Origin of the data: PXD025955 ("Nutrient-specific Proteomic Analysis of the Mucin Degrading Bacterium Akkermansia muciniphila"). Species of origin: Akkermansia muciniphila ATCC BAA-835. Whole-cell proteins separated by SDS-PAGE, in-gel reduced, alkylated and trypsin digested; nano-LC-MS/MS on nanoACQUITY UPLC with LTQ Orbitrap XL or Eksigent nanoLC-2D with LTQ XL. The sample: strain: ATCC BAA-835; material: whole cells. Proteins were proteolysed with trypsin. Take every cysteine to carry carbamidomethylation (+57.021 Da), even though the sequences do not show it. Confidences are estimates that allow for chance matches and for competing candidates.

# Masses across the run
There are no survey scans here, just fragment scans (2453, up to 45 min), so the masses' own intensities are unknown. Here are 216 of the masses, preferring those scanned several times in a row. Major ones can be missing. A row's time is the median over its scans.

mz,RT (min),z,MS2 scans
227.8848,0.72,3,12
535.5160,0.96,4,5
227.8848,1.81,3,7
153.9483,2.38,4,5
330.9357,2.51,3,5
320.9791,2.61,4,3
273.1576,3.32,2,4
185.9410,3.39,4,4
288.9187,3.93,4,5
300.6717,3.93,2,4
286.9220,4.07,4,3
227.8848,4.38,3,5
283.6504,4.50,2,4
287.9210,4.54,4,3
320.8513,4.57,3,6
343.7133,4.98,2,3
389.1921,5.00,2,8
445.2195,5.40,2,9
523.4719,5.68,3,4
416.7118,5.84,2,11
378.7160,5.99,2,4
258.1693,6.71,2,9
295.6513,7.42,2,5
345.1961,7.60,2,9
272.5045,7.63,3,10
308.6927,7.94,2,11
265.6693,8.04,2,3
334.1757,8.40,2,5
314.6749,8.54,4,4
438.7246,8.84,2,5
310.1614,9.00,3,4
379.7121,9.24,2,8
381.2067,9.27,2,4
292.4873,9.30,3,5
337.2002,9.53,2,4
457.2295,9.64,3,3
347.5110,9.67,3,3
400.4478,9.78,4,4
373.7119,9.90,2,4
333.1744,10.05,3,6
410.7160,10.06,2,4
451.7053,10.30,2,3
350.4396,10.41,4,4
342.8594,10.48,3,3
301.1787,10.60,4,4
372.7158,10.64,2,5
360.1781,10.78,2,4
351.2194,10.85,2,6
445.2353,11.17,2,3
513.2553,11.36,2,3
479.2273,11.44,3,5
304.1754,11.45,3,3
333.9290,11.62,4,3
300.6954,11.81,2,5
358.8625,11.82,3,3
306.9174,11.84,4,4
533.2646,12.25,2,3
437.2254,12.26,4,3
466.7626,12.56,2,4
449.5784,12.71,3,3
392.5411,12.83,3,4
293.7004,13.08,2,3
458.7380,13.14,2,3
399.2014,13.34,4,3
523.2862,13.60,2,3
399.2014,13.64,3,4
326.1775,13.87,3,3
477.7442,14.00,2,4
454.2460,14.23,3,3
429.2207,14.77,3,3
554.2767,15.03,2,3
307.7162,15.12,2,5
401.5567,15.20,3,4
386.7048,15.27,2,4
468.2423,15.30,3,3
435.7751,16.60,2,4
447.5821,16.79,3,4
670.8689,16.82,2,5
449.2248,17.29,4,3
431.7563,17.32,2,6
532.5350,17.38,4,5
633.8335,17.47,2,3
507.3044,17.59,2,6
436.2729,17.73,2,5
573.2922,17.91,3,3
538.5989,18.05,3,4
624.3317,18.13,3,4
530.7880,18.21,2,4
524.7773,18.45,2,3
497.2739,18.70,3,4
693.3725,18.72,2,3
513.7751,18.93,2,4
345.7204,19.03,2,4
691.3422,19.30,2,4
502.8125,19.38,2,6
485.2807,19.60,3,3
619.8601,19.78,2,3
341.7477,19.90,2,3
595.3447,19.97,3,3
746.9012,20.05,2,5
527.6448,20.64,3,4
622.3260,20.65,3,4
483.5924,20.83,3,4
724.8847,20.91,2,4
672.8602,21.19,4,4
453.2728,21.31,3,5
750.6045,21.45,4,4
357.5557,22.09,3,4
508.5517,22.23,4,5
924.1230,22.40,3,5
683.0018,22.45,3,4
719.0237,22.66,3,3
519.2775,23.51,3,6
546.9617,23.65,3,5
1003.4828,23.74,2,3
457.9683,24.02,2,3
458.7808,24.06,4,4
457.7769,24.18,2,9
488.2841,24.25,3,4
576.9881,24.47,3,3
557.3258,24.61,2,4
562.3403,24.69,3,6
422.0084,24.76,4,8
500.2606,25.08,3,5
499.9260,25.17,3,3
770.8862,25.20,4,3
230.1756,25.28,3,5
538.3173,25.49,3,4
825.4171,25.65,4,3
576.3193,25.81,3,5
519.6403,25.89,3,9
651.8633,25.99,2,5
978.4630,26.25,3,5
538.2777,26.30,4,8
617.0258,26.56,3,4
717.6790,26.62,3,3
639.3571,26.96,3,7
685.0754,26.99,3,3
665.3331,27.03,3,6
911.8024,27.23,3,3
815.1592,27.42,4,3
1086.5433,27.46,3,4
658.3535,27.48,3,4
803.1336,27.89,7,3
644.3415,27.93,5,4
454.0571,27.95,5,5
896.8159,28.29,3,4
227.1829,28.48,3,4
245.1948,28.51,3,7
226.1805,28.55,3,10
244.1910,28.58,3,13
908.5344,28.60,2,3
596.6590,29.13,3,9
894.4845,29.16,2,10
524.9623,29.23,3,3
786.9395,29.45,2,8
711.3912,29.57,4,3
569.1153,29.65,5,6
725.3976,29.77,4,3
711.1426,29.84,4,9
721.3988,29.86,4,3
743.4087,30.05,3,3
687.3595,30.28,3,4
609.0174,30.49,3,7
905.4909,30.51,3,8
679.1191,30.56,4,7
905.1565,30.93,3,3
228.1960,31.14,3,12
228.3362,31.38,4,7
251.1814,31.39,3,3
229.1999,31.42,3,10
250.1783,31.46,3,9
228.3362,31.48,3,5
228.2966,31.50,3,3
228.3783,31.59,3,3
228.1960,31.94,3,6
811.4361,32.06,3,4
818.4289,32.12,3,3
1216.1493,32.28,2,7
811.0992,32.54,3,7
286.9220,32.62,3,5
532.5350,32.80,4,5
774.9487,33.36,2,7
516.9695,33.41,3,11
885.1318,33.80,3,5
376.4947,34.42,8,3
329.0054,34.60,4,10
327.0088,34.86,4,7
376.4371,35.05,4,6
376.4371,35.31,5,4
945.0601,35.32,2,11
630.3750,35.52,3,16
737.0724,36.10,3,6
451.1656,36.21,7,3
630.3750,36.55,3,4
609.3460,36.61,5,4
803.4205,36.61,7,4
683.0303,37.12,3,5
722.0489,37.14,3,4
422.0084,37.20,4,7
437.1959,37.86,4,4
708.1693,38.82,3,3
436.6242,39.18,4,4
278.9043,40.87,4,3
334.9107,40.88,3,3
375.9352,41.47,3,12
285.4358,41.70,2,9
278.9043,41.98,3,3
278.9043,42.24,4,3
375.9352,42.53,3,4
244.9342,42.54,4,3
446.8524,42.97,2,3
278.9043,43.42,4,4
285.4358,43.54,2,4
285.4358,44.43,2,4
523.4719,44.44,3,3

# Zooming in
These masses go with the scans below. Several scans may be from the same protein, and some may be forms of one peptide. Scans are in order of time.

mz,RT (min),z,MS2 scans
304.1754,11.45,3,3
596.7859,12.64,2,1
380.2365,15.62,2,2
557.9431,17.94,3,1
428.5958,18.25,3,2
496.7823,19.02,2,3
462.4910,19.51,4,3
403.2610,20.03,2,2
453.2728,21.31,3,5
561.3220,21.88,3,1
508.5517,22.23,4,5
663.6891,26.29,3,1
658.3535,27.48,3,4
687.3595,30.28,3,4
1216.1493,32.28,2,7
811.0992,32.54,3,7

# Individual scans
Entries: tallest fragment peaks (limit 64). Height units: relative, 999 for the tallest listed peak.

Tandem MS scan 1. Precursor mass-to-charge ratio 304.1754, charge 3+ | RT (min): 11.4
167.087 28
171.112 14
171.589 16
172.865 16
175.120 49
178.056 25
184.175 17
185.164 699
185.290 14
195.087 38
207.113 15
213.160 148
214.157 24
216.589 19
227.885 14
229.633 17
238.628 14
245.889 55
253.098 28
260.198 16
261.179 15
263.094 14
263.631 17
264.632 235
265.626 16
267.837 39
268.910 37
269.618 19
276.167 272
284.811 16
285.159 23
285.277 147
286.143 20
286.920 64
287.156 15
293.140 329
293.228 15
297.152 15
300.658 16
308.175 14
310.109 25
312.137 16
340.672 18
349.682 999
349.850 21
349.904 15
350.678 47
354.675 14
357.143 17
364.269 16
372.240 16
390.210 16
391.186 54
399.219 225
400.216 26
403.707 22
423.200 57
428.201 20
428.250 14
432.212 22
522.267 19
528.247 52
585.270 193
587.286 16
Peptide matches:
#1 LVIGHDTR (confidence 99%)
Source protein: Phosphoglucomutase/phosphomannomutase alpha/beta/alpha domain I (Amuc_0155, B2ULV5)
Assigned peaks:
m/z 171.112: int(IG)
m/z 175.120: y1
m/z 185.164: a2
m/z 195.087: int(GH)
m/z 213.160: b2
m/z 264.632: y4^2
m/z 276.167: y2
m/z 293.140: y5^2
m/z 340.672: y6-H2O^2
m/z 349.682: y6^2
m/z 390.210: y7-H2O^2
m/z 391.186: y3
m/z 399.219: y7^2
m/z 423.200: int(IGHD)
m/z 528.247: y4
m/z 585.270: y5

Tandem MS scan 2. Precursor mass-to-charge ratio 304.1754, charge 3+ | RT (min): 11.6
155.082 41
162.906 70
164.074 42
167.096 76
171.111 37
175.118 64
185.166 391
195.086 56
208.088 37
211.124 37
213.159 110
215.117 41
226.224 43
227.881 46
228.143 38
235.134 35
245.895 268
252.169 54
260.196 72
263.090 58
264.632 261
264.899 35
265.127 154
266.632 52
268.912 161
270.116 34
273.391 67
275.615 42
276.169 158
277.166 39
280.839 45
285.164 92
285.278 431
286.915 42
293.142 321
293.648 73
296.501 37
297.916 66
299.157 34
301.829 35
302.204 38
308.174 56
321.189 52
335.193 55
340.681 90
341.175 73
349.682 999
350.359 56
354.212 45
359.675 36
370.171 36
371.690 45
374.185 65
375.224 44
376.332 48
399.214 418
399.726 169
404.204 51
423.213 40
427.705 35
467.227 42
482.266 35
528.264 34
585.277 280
Same precursor as scan 1 and at about the same time. Recurring here: scan 1's b2, y1, y2, y4^2, y5, y5^2, y6^2 and y7^2.
Peptide matches:
#1 LVIGHDTR (confidence 99%)
Source protein: Phosphoglucomutase/phosphomannomutase alpha/beta/alpha domain I (Amuc_0155, B2ULV5)
Assigned peaks:
m/z 175.118: y1
m/z 185.166: a2
m/z 213.159: b2
m/z 264.632: y4^2
m/z 276.169: y2
m/z 293.142: y5^2
m/z 308.174: int(IGH)
m/z 340.681: y6-H2O^2
m/z 341.175: y6-NH3^2
m/z 349.682: y6^2
m/z 399.214: y7^2
m/z 585.277: y5

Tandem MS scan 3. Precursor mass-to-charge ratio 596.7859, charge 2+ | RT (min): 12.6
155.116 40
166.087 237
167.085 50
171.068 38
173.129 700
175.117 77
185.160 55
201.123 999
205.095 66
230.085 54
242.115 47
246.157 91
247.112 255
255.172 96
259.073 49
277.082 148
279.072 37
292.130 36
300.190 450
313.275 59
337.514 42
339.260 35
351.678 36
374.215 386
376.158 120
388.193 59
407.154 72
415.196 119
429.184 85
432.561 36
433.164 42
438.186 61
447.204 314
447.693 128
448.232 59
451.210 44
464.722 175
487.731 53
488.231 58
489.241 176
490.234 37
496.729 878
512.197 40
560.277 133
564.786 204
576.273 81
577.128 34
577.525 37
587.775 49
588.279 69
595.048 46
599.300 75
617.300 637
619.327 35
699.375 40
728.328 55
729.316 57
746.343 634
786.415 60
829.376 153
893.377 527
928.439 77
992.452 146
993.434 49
Peptide matches:
#1 SLVM(+15.99)EGADGAAR (confidence 99%)
Source protein: Phosphoglucomutase/phosphomannomutase alpha/beta/alpha domain I (Amuc_0155, B2ULV5)
Assigned peaks:
m/z 173.129: a2
m/z 175.117: y1
m/z 201.123: b2
m/z 246.157: y2
m/z 247.112: int(VM(+15.99))
m/z 300.190: b3
m/z 374.215: y4
m/z 438.186: y9-H2O^2
m/z 487.731: y10-H2O^2
m/z 488.231: y10-H2O^2 M+1
m/z 489.241: y5
m/z 496.729: y10^2
m/z 560.277: y6
m/z 564.786: p-CH4SO^2
m/z 576.273: b5
m/z 587.775: p-H2O^2
m/z 588.279: p-NH3^2
m/z 599.300: y7-H2O
m/z 617.300: y7
m/z 728.328: y8-H2O
m/z 729.316: y8-NH3
m/z 746.343: y8
m/z 829.376: y9-CH4SO
m/z 893.377: y9
m/z 992.452: y10

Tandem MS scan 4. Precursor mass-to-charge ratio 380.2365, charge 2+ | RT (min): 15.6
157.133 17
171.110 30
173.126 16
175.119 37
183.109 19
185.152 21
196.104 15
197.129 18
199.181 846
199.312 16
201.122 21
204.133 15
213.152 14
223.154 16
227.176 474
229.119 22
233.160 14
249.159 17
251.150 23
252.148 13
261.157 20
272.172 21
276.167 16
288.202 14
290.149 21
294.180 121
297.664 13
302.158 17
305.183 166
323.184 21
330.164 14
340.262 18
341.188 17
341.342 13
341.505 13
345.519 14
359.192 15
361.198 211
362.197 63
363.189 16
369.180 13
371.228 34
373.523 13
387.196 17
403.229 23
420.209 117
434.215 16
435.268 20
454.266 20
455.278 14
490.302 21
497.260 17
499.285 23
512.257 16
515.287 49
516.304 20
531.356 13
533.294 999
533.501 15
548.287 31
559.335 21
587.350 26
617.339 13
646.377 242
Peptide matches:
#1 LLLDGTK (confidence 50%)
#2 anything else (confidence 50%)
Source protein: Phosphoglucomutase/phosphomannomutase alpha/beta/alpha domain I (Amuc_0155, B2ULV5), if the peptide is right
Assigned peaks:
m/z 199.181: a2
m/z 201.122: int(LD-CO)
m/z 227.176: b2
m/z 229.119: int(LD)
m/z 305.183: y3
m/z 340.262: b3
m/z 371.228: p-H2O^2
m/z 420.209: y4
m/z 515.287: y5-H2O
m/z 533.294: y5
m/z 646.377: y6

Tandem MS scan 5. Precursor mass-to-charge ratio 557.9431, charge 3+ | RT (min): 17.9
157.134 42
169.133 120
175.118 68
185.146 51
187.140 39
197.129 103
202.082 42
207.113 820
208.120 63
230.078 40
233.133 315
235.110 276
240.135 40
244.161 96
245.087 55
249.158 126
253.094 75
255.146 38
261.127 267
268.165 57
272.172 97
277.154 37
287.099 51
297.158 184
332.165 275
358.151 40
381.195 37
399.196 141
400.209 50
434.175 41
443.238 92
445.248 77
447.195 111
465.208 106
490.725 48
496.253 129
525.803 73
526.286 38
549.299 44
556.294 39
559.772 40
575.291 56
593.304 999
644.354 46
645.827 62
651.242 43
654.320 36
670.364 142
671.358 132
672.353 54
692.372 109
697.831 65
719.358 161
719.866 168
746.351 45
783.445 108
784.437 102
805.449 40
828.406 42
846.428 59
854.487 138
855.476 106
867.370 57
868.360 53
Peptide matches:
#1 AYFNDGAQLVPPHDK (confidence 99%)
Source protein: Phosphoglucomutase/phosphomannomutase alpha/beta/alpha domain I (Amuc_0155, B2ULV5)
Assigned peaks:
m/z 169.133: int(VP-CO)
m/z 197.129: int(VP)
m/z 202.082: int(ND-CO)
m/z 207.113: a2
m/z 230.078: int(ND)
m/z 235.110: b2
m/z 253.094: int(HD)
m/z 287.099: int(NDG)
m/z 297.158: y5^2
m/z 381.195: y3-H2O
m/z 399.196: y3
m/z 496.253: y4
m/z 575.291: y5-H2O
m/z 593.304: y5
m/z 645.827: y12^2
m/z 651.242: b6-NH3
m/z 692.372: y6
m/z 719.358: y13^2
m/z 719.866: y13^2 M+1
m/z 805.449: y7
m/z 867.370: b8

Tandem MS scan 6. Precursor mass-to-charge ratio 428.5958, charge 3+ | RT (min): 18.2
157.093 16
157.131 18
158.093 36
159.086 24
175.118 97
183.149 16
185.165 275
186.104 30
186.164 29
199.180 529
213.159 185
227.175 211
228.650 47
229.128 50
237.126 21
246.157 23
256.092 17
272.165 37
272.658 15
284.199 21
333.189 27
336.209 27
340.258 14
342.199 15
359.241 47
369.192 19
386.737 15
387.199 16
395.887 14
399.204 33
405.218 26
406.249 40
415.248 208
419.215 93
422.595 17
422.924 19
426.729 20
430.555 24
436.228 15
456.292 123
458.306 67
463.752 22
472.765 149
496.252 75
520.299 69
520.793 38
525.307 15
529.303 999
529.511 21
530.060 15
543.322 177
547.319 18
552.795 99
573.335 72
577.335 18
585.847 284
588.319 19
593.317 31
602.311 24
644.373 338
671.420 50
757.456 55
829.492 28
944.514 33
Peptide matches:
#1 LLLDGTKSPIAR (confidence 99%)
Source protein: Phosphoglucomutase/phosphomannomutase alpha/beta/alpha domain I (Amuc_0155, B2ULV5)
Assigned peaks:
m/z 158.093: y1-NH3
m/z 175.118: y1
m/z 199.180: a2
m/z 227.175: b2
m/z 228.650: y4^2
m/z 229.128: y2-NH3
m/z 246.157: y2
m/z 272.165: y5^2
m/z 336.209: y6^2
m/z 340.258: b3
m/z 342.199: int(LLD)
m/z 359.241: y3
m/z 386.737: y7^2
m/z 415.248: y8^2
m/z 422.595: p-H2O^3
m/z 456.292: y4
m/z 463.752: y9-H2O^2
m/z 472.765: y9^2
m/z 520.299: y10-H2O^2
m/z 520.793: y10-NH3^2
m/z 525.307: y5-H2O
m/z 529.303: y10^2
m/z 543.322: y5
m/z 577.335: y11-NH3^2
m/z 585.847: y11^2
m/z 671.420: y6
m/z 829.492: y8
m/z 944.514: y9

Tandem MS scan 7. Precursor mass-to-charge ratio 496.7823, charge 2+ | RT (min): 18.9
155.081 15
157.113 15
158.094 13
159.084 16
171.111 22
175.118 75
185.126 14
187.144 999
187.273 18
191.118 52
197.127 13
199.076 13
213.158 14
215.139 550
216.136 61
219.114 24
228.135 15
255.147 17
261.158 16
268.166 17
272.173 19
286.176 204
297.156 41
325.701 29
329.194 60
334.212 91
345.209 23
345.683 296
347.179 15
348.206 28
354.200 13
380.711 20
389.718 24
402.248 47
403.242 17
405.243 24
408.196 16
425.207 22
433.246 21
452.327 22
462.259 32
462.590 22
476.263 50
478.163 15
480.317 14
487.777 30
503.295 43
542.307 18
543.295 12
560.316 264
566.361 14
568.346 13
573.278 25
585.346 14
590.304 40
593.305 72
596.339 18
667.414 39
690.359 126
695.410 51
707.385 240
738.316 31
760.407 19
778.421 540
Peptide matches:
#1 TLAFGTGGLR (confidence 99%)
Source protein: Phosphoglucomutase/phosphomannomutase alpha/beta/alpha domain I (Amuc_0155, B2ULV5)
Assigned peaks:
m/z 158.094: y1-NH3
m/z 175.118: y1
m/z 187.144: a2
m/z 191.118: int(AF-CO)
m/z 197.127: b2-H2O
m/z 215.139: b2
m/z 219.114: int(AF)
m/z 228.135: int(GGL)
m/z 268.166: b3-H2O
m/z 286.176: b3
m/z 345.683: y7-NH3^2
m/z 354.200: y7^2
m/z 380.711: y8-H2O^2
m/z 389.718: y8^2
m/z 402.248: y4
m/z 433.246: b4
m/z 487.777: p-H2O^2
m/z 503.295: y5
m/z 542.307: y6-H2O
m/z 543.295: y6-NH3
m/z 560.316: y6
m/z 690.359: y7-NH3
m/z 707.385: y7
m/z 760.407: y8-H2O
m/z 778.421: y8

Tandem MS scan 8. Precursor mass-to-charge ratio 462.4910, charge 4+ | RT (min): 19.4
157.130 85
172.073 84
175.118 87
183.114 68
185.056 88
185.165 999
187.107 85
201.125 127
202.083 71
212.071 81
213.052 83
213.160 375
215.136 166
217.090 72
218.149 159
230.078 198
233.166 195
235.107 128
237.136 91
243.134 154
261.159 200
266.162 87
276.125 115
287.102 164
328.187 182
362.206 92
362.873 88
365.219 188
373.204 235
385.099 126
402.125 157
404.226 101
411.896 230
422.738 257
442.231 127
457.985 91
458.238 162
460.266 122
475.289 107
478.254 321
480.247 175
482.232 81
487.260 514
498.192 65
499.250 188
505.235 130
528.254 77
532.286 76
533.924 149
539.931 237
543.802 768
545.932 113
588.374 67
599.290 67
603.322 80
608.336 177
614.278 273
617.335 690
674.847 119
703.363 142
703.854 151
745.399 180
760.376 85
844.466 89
Peptide matches:
#1 LVDNGDFLEVHKDFAK (confidence 99%)
Source protein: Carboxyl transferase (Amuc_0201, B2UM96)
Assigned peaks:
m/z 172.073: int(NG)
m/z 183.114: y3^2
m/z 185.165: a2
m/z 201.125: y2-NH3
m/z 202.083: int(DN-CO)
m/z 213.160: b2
m/z 218.149: y2
m/z 230.078: int(DN)
m/z 233.166: int(FL-CO)
m/z 237.136: int(VH)
m/z 243.134: int(LE)
m/z 261.159: int(FL)
m/z 266.162: int(HK)
m/z 328.187: b3
m/z 362.873: y9^3
m/z 365.219: y3
m/z 373.204: y6^2
m/z 402.125: int(DNGD)
m/z 411.896: y10^3
m/z 422.738: y7^2
m/z 442.231: b4
m/z 457.985: p-H2O^4
m/z 458.238: p-NH3^4
m/z 478.254: y8-H2O^2
m/z 480.247: y4
m/z 482.232: b5-NH3
m/z 487.260: y8^2
m/z 499.250: b5
m/z 528.254: int(HKDF)
m/z 543.802: y9^2
m/z 608.336: y5
m/z 614.278: b6
m/z 617.335: y10^2
m/z 674.847: y11^2
m/z 703.363: y12^2
m/z 745.399: y6
m/z 760.376: y13^2
m/z 844.466: y7

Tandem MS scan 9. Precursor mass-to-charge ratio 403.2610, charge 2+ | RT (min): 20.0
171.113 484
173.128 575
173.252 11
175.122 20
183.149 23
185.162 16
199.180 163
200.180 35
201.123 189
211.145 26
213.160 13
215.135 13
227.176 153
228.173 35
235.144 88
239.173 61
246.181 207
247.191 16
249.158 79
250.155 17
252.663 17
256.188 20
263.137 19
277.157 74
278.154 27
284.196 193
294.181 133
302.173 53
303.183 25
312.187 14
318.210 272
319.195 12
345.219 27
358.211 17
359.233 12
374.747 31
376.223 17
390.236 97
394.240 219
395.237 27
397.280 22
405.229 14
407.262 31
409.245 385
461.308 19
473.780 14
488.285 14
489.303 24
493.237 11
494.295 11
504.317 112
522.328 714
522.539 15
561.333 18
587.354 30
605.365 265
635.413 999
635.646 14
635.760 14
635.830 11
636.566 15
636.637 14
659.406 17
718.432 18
Peptide matches:
#1 GLIIYVK (confidence 90%)
Source protein: Phosphoglucomutase/phosphomannomutase alpha/beta/alpha domain I (Amuc_0155, B2ULV5)
Assigned peaks:
m/z 171.113: b2
m/z 199.180: int(LI-CO)
m/z 227.176: int(LI)
m/z 235.144: int(YV-CO)
m/z 246.181: y2
m/z 249.158: int(IY-CO)
m/z 263.137: int(YV)
m/z 277.157: int(IY)
m/z 284.196: b3
m/z 318.210: y5^2
m/z 374.747: y6^2
m/z 376.223: int(IYV)
m/z 390.236: int(IIY)
m/z 397.280: b4
m/z 409.245: y3
m/z 489.303: int(IIYV)
m/z 504.317: y4-H2O
m/z 522.328: y4
m/z 635.413: y5
m/z 659.406: b6

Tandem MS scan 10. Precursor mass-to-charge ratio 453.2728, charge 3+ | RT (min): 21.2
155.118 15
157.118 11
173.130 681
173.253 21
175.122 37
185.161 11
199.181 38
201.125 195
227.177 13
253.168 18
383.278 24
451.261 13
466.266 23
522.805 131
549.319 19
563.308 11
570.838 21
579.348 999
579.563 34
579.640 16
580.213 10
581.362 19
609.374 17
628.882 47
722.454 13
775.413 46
Peptide matches:
#1 TVLLRPELFNR (confidence 99%)
Source protein: Phosphoglucomutase/phosphomannomutase alpha/beta/alpha domain I (Amuc_0155, B2ULV5)
Assigned peaks:
m/z 173.130: a2
m/z 175.122: y1
m/z 199.181: int(LL-CO)
m/z 201.125: b2
m/z 227.177: int(LL)
m/z 383.278: int(LLR)
m/z 466.266: y7^2
m/z 522.805: y8^2
m/z 549.319: y4
m/z 570.838: y9-NH3^2
m/z 579.348: y9^2
m/z 628.882: y10^2
m/z 775.413: y6

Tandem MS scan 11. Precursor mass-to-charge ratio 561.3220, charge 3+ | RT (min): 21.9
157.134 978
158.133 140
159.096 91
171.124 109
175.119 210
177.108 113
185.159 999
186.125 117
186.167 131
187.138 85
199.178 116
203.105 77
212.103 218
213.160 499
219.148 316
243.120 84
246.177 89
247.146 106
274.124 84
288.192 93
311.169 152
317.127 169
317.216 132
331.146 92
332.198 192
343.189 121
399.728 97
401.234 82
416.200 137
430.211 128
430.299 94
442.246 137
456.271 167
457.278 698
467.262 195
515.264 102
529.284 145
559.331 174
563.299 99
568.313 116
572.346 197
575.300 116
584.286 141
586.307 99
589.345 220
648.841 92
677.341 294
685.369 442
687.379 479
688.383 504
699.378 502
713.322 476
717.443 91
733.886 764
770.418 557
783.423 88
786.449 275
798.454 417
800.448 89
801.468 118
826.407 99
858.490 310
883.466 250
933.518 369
Peptide matches:
#1 ICGVVVGIIANQPNVK at M+1 (confidence 99%)
Source protein: Carboxyl transferase (Amuc_0201, B2UM96)
Assigned peaks:
m/z 246.177: y2
m/z 274.124: b2
m/z 311.169: int(PNV)
m/z 317.127: int(CGV)
m/z 331.146: b3
m/z 416.200: int(CGVV)
m/z 430.211: b4
m/z 442.246: y8^2
m/z 457.278: y4
m/z 529.284: b5
m/z 568.313: y5-NH3
m/z 685.369: b7
m/z 699.378: y6
m/z 770.418: y7
m/z 798.454: b8

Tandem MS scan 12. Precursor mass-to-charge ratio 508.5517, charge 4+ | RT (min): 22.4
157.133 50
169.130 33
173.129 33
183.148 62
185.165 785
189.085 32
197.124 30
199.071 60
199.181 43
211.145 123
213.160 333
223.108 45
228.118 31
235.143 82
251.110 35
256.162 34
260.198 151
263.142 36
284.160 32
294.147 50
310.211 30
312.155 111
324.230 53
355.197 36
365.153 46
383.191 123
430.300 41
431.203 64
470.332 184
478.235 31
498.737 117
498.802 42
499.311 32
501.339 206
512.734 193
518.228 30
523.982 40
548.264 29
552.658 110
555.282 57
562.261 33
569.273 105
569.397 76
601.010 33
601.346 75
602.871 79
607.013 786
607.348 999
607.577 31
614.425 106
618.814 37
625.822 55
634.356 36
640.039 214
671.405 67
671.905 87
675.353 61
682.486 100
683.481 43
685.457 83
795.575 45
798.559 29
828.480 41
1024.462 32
Peptide matches:
#1 IVYSNLHGTGGHIIVPLLK (confidence 99%)
Source protein: Phosphoglucomutase/phosphomannomutase alpha/beta/alpha domain I (Amuc_0155, B2ULV5)
Assigned peaks:
m/z 183.148: int(PL-CO)
m/z 185.165: a2
m/z 211.145: int(PL)
m/z 213.160: b2
m/z 260.198: y2
m/z 310.211: int(IVP)
m/z 324.230: int(PLL)
m/z 470.332: y4
m/z 552.658: y16^3
m/z 569.397: y5
m/z 602.871: y12^2
m/z 607.013: y17^3
m/z 607.348: y17^3 M+1
m/z 618.814: b12^2
m/z 640.039: y18^3
m/z 671.405: y13^2
m/z 671.905: y13^2 M+1
m/z 675.353: b13^2
m/z 682.486: y6
m/z 795.575: y7
m/z 828.480: y16^2

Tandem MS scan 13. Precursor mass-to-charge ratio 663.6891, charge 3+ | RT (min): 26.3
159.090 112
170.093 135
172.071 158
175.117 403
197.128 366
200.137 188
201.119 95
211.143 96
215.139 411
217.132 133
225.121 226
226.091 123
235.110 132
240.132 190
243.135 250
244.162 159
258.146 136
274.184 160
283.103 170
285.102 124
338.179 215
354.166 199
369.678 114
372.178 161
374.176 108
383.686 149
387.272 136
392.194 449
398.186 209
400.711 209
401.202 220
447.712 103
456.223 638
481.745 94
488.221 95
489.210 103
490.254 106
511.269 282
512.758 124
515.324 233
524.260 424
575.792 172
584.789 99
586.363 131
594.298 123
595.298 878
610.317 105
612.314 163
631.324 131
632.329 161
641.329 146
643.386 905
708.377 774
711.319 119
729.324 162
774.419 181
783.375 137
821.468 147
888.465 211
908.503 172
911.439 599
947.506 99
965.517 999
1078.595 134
Peptide matches:
#1 M(+15.99)HLLTGNQIGSLLAWYR (confidence 98%)
Source protein: Phosphoglucomutase/phosphomannomutase alpha/beta/alpha domain I (Amuc_0155, B2ULV5)
Assigned peaks:
m/z 159.090: immonium W
m/z 172.071: int(GN)
m/z 175.117: y1
m/z 197.128: int(LT-H2O)
m/z 215.139: int(LT)
m/z 240.132: int(IGS-H2O)
m/z 258.146: int(IGS)
m/z 285.102: b2
m/z 338.179: y2
m/z 383.686: b7-NH3^2
m/z 392.194: b7^2
m/z 398.186: b3
m/z 447.712: b8-NH3^2
m/z 456.223: b8^2
m/z 511.269: b4
m/z 512.758: b9^2
m/z 524.260: y3
m/z 575.792: b11-H2O^2
m/z 584.789: b11^2
m/z 594.298: b5-H2O
m/z 595.298: y4
m/z 612.314: b5
m/z 632.329: b12-H2O^2
m/z 641.329: b12^2
m/z 708.377: y5
m/z 783.375: b7
m/z 821.468: y6
m/z 908.503: y7
m/z 911.439: b8
m/z 947.506: y8-H2O
m/z 965.517: y8
m/z 1078.595: y9

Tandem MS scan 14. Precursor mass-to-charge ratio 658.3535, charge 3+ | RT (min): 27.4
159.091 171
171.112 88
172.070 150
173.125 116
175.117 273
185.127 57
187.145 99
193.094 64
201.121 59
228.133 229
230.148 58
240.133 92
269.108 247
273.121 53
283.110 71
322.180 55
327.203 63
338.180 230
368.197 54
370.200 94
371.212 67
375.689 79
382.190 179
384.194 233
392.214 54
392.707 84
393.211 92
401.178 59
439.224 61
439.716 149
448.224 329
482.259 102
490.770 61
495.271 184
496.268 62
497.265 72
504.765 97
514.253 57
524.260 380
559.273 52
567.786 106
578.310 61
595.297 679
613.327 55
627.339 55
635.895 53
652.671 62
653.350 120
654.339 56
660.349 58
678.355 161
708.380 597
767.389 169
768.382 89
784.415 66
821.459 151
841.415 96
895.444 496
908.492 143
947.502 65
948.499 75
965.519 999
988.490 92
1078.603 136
Relative to scan 13, this peptide measures about 16.01 Da lighter. Recurring here: that scan's y2, y3, y4, y5, y6, y7, y8 and y9. Shifted by that mass, divided by the ion's charge: that scan's b3 to 382.190, b4 to 495.271, b7^2 to 384.194, b8 to 895.444, b8^2 to 448.224.
Peptide matches:
#1 MHLLTGNQIGSLLAWYR (confidence 99%)
Source protein: Phosphoglucomutase/phosphomannomutase alpha/beta/alpha domain I (Amuc_0155, B2ULV5)
Assigned peaks:
m/z 159.091: immonium W
m/z 171.112: int(IG)
m/z 172.070: int(GN)
m/z 175.117: y1
m/z 185.127: int(LA)
m/z 201.121: int(SL)
m/z 269.108: b2
m/z 338.180: y2
m/z 375.689: b7-NH3^2
m/z 382.190: b3
m/z 384.194: b7^2
m/z 401.178: int(TGNQ)
m/z 439.224: b8-H2O^2
m/z 439.716: b8-NH3^2
m/z 448.224: b8^2
m/z 495.271: b4
m/z 504.765: b9^2
m/z 524.260: y3
m/z 567.786: b11-H2O^2
m/z 578.310: b5-H2O
m/z 595.297: y4
m/z 652.671: p-NH3^3
m/z 653.350: b6
m/z 708.380: y5
m/z 767.389: b7
m/z 821.459: y6
m/z 895.444: b8
m/z 908.492: y7
m/z 947.502: y8-H2O
m/z 948.499: y8-NH3
m/z 965.519: y8
m/z 1078.603: y9

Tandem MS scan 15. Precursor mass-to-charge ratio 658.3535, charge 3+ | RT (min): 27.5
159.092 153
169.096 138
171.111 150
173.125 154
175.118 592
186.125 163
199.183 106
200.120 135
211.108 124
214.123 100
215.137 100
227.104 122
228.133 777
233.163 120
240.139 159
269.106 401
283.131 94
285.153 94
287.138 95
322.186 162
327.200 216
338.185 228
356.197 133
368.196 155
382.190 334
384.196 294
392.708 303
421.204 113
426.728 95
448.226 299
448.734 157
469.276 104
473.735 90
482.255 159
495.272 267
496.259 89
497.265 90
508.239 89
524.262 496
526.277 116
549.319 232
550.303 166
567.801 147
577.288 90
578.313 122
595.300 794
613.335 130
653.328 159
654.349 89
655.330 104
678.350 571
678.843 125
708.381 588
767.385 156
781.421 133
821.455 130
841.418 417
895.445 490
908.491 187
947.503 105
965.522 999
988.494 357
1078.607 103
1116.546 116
Same precursor as scan 14 and at about the same time. The peaks in common include scan 14's y2, y3, y4, y5, y6, y7, y8 and y9.
Peptide matches:
#1 MHLLTGNQIGSLLAWYR (confidence 99%)
Source protein: Phosphoglucomutase/phosphomannomutase alpha/beta/alpha domain I (Amuc_0155, B2ULV5)
Assigned peaks:
m/z 159.092: immonium W
m/z 171.111: int(IG)
m/z 175.118: y1
m/z 215.137: int(LT)
m/z 269.106: b2
m/z 338.185: y2
m/z 382.190: b3
m/z 384.196: b7^2
m/z 448.226: b8^2
m/z 495.272: b4
m/z 496.259: b9-NH3^2
m/z 524.262: y3
m/z 577.288: y4-H2O
m/z 578.313: b5-H2O
m/z 595.300: y4
m/z 708.381: y5
m/z 767.385: b7
m/z 821.455: y6
m/z 895.445: b8
m/z 908.491: y7
m/z 947.503: y8-H2O
m/z 965.522: y8
m/z 1078.607: y9

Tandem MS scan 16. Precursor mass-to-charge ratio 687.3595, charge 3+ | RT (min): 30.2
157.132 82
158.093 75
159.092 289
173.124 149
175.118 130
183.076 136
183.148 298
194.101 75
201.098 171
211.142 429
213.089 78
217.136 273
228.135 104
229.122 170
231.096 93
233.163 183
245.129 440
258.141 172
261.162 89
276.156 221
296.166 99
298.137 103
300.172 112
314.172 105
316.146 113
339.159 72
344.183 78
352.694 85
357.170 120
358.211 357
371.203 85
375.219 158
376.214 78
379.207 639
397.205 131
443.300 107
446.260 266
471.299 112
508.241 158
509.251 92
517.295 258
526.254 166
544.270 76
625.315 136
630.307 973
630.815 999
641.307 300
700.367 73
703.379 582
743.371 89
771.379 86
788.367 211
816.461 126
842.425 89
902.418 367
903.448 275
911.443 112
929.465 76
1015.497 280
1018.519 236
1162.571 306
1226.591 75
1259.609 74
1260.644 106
Peptide matches:
#1 EALTEVQASLDSLWAAVEK (confidence 99%)
Source protein: Phosphoglucomutase/phosphomannomutase alpha/beta/alpha domain I (Amuc_0155, B2ULV5)
Assigned peaks:
m/z 159.092: immonium W
m/z 183.076: b2-H2O
m/z 258.141: y2-H2O
m/z 276.156: y2
m/z 314.172: b3
m/z 344.183: int(LTE)
m/z 375.219: y3
m/z 397.205: b4-H2O
m/z 446.260: y4
m/z 517.295: y5
m/z 526.254: b5-H2O
m/z 544.270: b5
m/z 625.315: b6-H2O
m/z 700.367: y13-H2O^2
m/z 703.379: y6
m/z 771.379: b7
m/z 816.461: y7
m/z 842.425: b8
m/z 911.443: b9-H2O
m/z 929.465: b9
m/z 1018.519: y9
m/z 1226.591: b12-H2O

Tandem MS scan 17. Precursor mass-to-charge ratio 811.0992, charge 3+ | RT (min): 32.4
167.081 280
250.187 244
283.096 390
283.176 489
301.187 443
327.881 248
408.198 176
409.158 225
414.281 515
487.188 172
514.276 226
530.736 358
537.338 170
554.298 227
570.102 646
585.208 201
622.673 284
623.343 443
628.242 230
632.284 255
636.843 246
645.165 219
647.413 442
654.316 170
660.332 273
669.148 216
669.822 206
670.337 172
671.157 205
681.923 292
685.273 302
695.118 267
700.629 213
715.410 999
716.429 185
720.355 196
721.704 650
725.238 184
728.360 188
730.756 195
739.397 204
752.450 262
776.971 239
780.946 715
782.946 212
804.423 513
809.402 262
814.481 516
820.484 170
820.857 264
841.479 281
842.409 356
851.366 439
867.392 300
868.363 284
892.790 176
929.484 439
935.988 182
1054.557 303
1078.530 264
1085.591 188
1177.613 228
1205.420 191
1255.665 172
Peptide matches:
#1 FCNAFNIPLVNLVDVPGFLPGK (confidence 60%)
#2 anything else (confidence 40%)
Source protein: Carboxyl transferase (Amuc_0201, B2UM96), if the peptide is right
Assigned peaks:
m/z 283.176: y3-H2O
m/z 301.187: y3
m/z 715.410: y7
m/z 782.946: y15^2
m/z 814.481: y8
m/z 867.392: b7

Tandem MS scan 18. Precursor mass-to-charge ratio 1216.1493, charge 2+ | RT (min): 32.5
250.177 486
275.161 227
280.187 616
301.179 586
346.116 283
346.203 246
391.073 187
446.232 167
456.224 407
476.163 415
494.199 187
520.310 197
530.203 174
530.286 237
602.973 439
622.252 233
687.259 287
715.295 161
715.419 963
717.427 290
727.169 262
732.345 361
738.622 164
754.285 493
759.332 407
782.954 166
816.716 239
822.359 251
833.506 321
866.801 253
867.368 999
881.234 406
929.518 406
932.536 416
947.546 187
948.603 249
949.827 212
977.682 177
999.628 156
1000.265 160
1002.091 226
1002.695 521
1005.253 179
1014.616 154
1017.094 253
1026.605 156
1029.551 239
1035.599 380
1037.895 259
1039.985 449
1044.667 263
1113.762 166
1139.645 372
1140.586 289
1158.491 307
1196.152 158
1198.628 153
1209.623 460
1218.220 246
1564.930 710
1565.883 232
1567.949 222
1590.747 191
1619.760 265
Peptide matches:
#1 FCNAFNIPLVNLVDVPGFLPGK (confidence 60%)
#2 anything else (confidence 40%)
Source protein: Carboxyl transferase (Amuc_0201, B2UM96), if the peptide is right
Assigned peaks:
m/z 346.116: int(CNA)
m/z 476.163: b4-NH3
m/z 622.252: b5-H2O
m/z 715.419: y7
m/z 754.285: b6
m/z 782.954: y15^2
m/z 867.368: b7
m/z 929.518: y9
m/z 1564.930: y15

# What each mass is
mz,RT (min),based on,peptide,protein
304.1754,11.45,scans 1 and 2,LVIGHDTR,Phosphoglucomutase/phosphomannomutase alpha/beta/alpha domain I (B2ULV5)
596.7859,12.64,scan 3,SLVM(+15.99)EGADGAAR,Phosphoglucomutase/phosphomannomutase alpha/beta/alpha domain I (B2ULV5)
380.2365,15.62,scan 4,LLLDGTK (uncertain),"Phosphoglucomutase/phosphomannomutase alpha/beta/alpha domain I (B2ULV5), if the peptide is right"
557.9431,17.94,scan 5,AYFNDGAQLVPPHDK,Phosphoglucomutase/phosphomannomutase alpha/beta/alpha domain I (B2ULV5)
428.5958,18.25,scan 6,LLLDGTKSPIAR,Phosphoglucomutase/phosphomannomutase alpha/beta/alpha domain I (B2ULV5)
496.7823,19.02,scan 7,TLAFGTGGLR,Phosphoglucomutase/phosphomannomutase alpha/beta/alpha domain I (B2ULV5)
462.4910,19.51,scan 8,LVDNGDFLEVHKDFAK,Carboxyl transferase (B2UM96)
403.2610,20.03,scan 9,GLIIYVK,Phosphoglucomutase/phosphomannomutase alpha/beta/alpha domain I (B2ULV5)
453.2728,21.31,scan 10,TVLLRPELFNR,Phosphoglucomutase/phosphomannomutase alpha/beta/alpha domain I (B2ULV5)
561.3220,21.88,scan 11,ICGVVVGIIANQPNVK at M+1,Carboxyl transferase (B2UM96)
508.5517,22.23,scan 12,IVYSNLHGTGGHIIVPLLK,Phosphoglucomutase/phosphomannomutase alpha/beta/alpha domain I (B2ULV5)
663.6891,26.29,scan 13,M(+15.99)HLLTGNQIGSLLAWYR,Phosphoglucomutase/phosphomannomutase alpha/beta/alpha domain I (B2ULV5)
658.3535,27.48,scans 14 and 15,MHLLTGNQIGSLLAWYR,Phosphoglucomutase/phosphomannomutase alpha/beta/alpha domain I (B2ULV5)
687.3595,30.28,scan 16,EALTEVQASLDSLWAAVEK,Phosphoglucomutase/phosphomannomutase alpha/beta/alpha domain I (B2ULV5)
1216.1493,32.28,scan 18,FCNAFNIPLVNLVDVPGFLPGK (uncertain),"Carboxyl transferase (B2UM96), if the peptide is right"
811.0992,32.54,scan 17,FCNAFNIPLVNLVDVPGFLPGK (uncertain),"Carboxyl transferase (B2UM96), if the peptide is right"

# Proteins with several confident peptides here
- Scans 1, 2, 3, 5, 6, 7, 9, 10, 12, 13, 14, 15 and 16: 10 peptides of Phosphoglucomutase/phosphomannomutase alpha/beta/alpha domain I (Amuc_0155, B2ULV5). These scans cover residues 34-45, 67-76, 119-125, 139-146, 208-222, 264-274, 279-297, 366-382, 533-544 and 627-645 of its 651 residues. Scan 4 may belong here too.
- Scans 8 and 11: 2 peptides of Carboxyl transferase (Amuc_0201, B2UM96). These scans cover residues 294-309 and 318-333 of its 521 residues. Scans 17 and 18 may belong here too.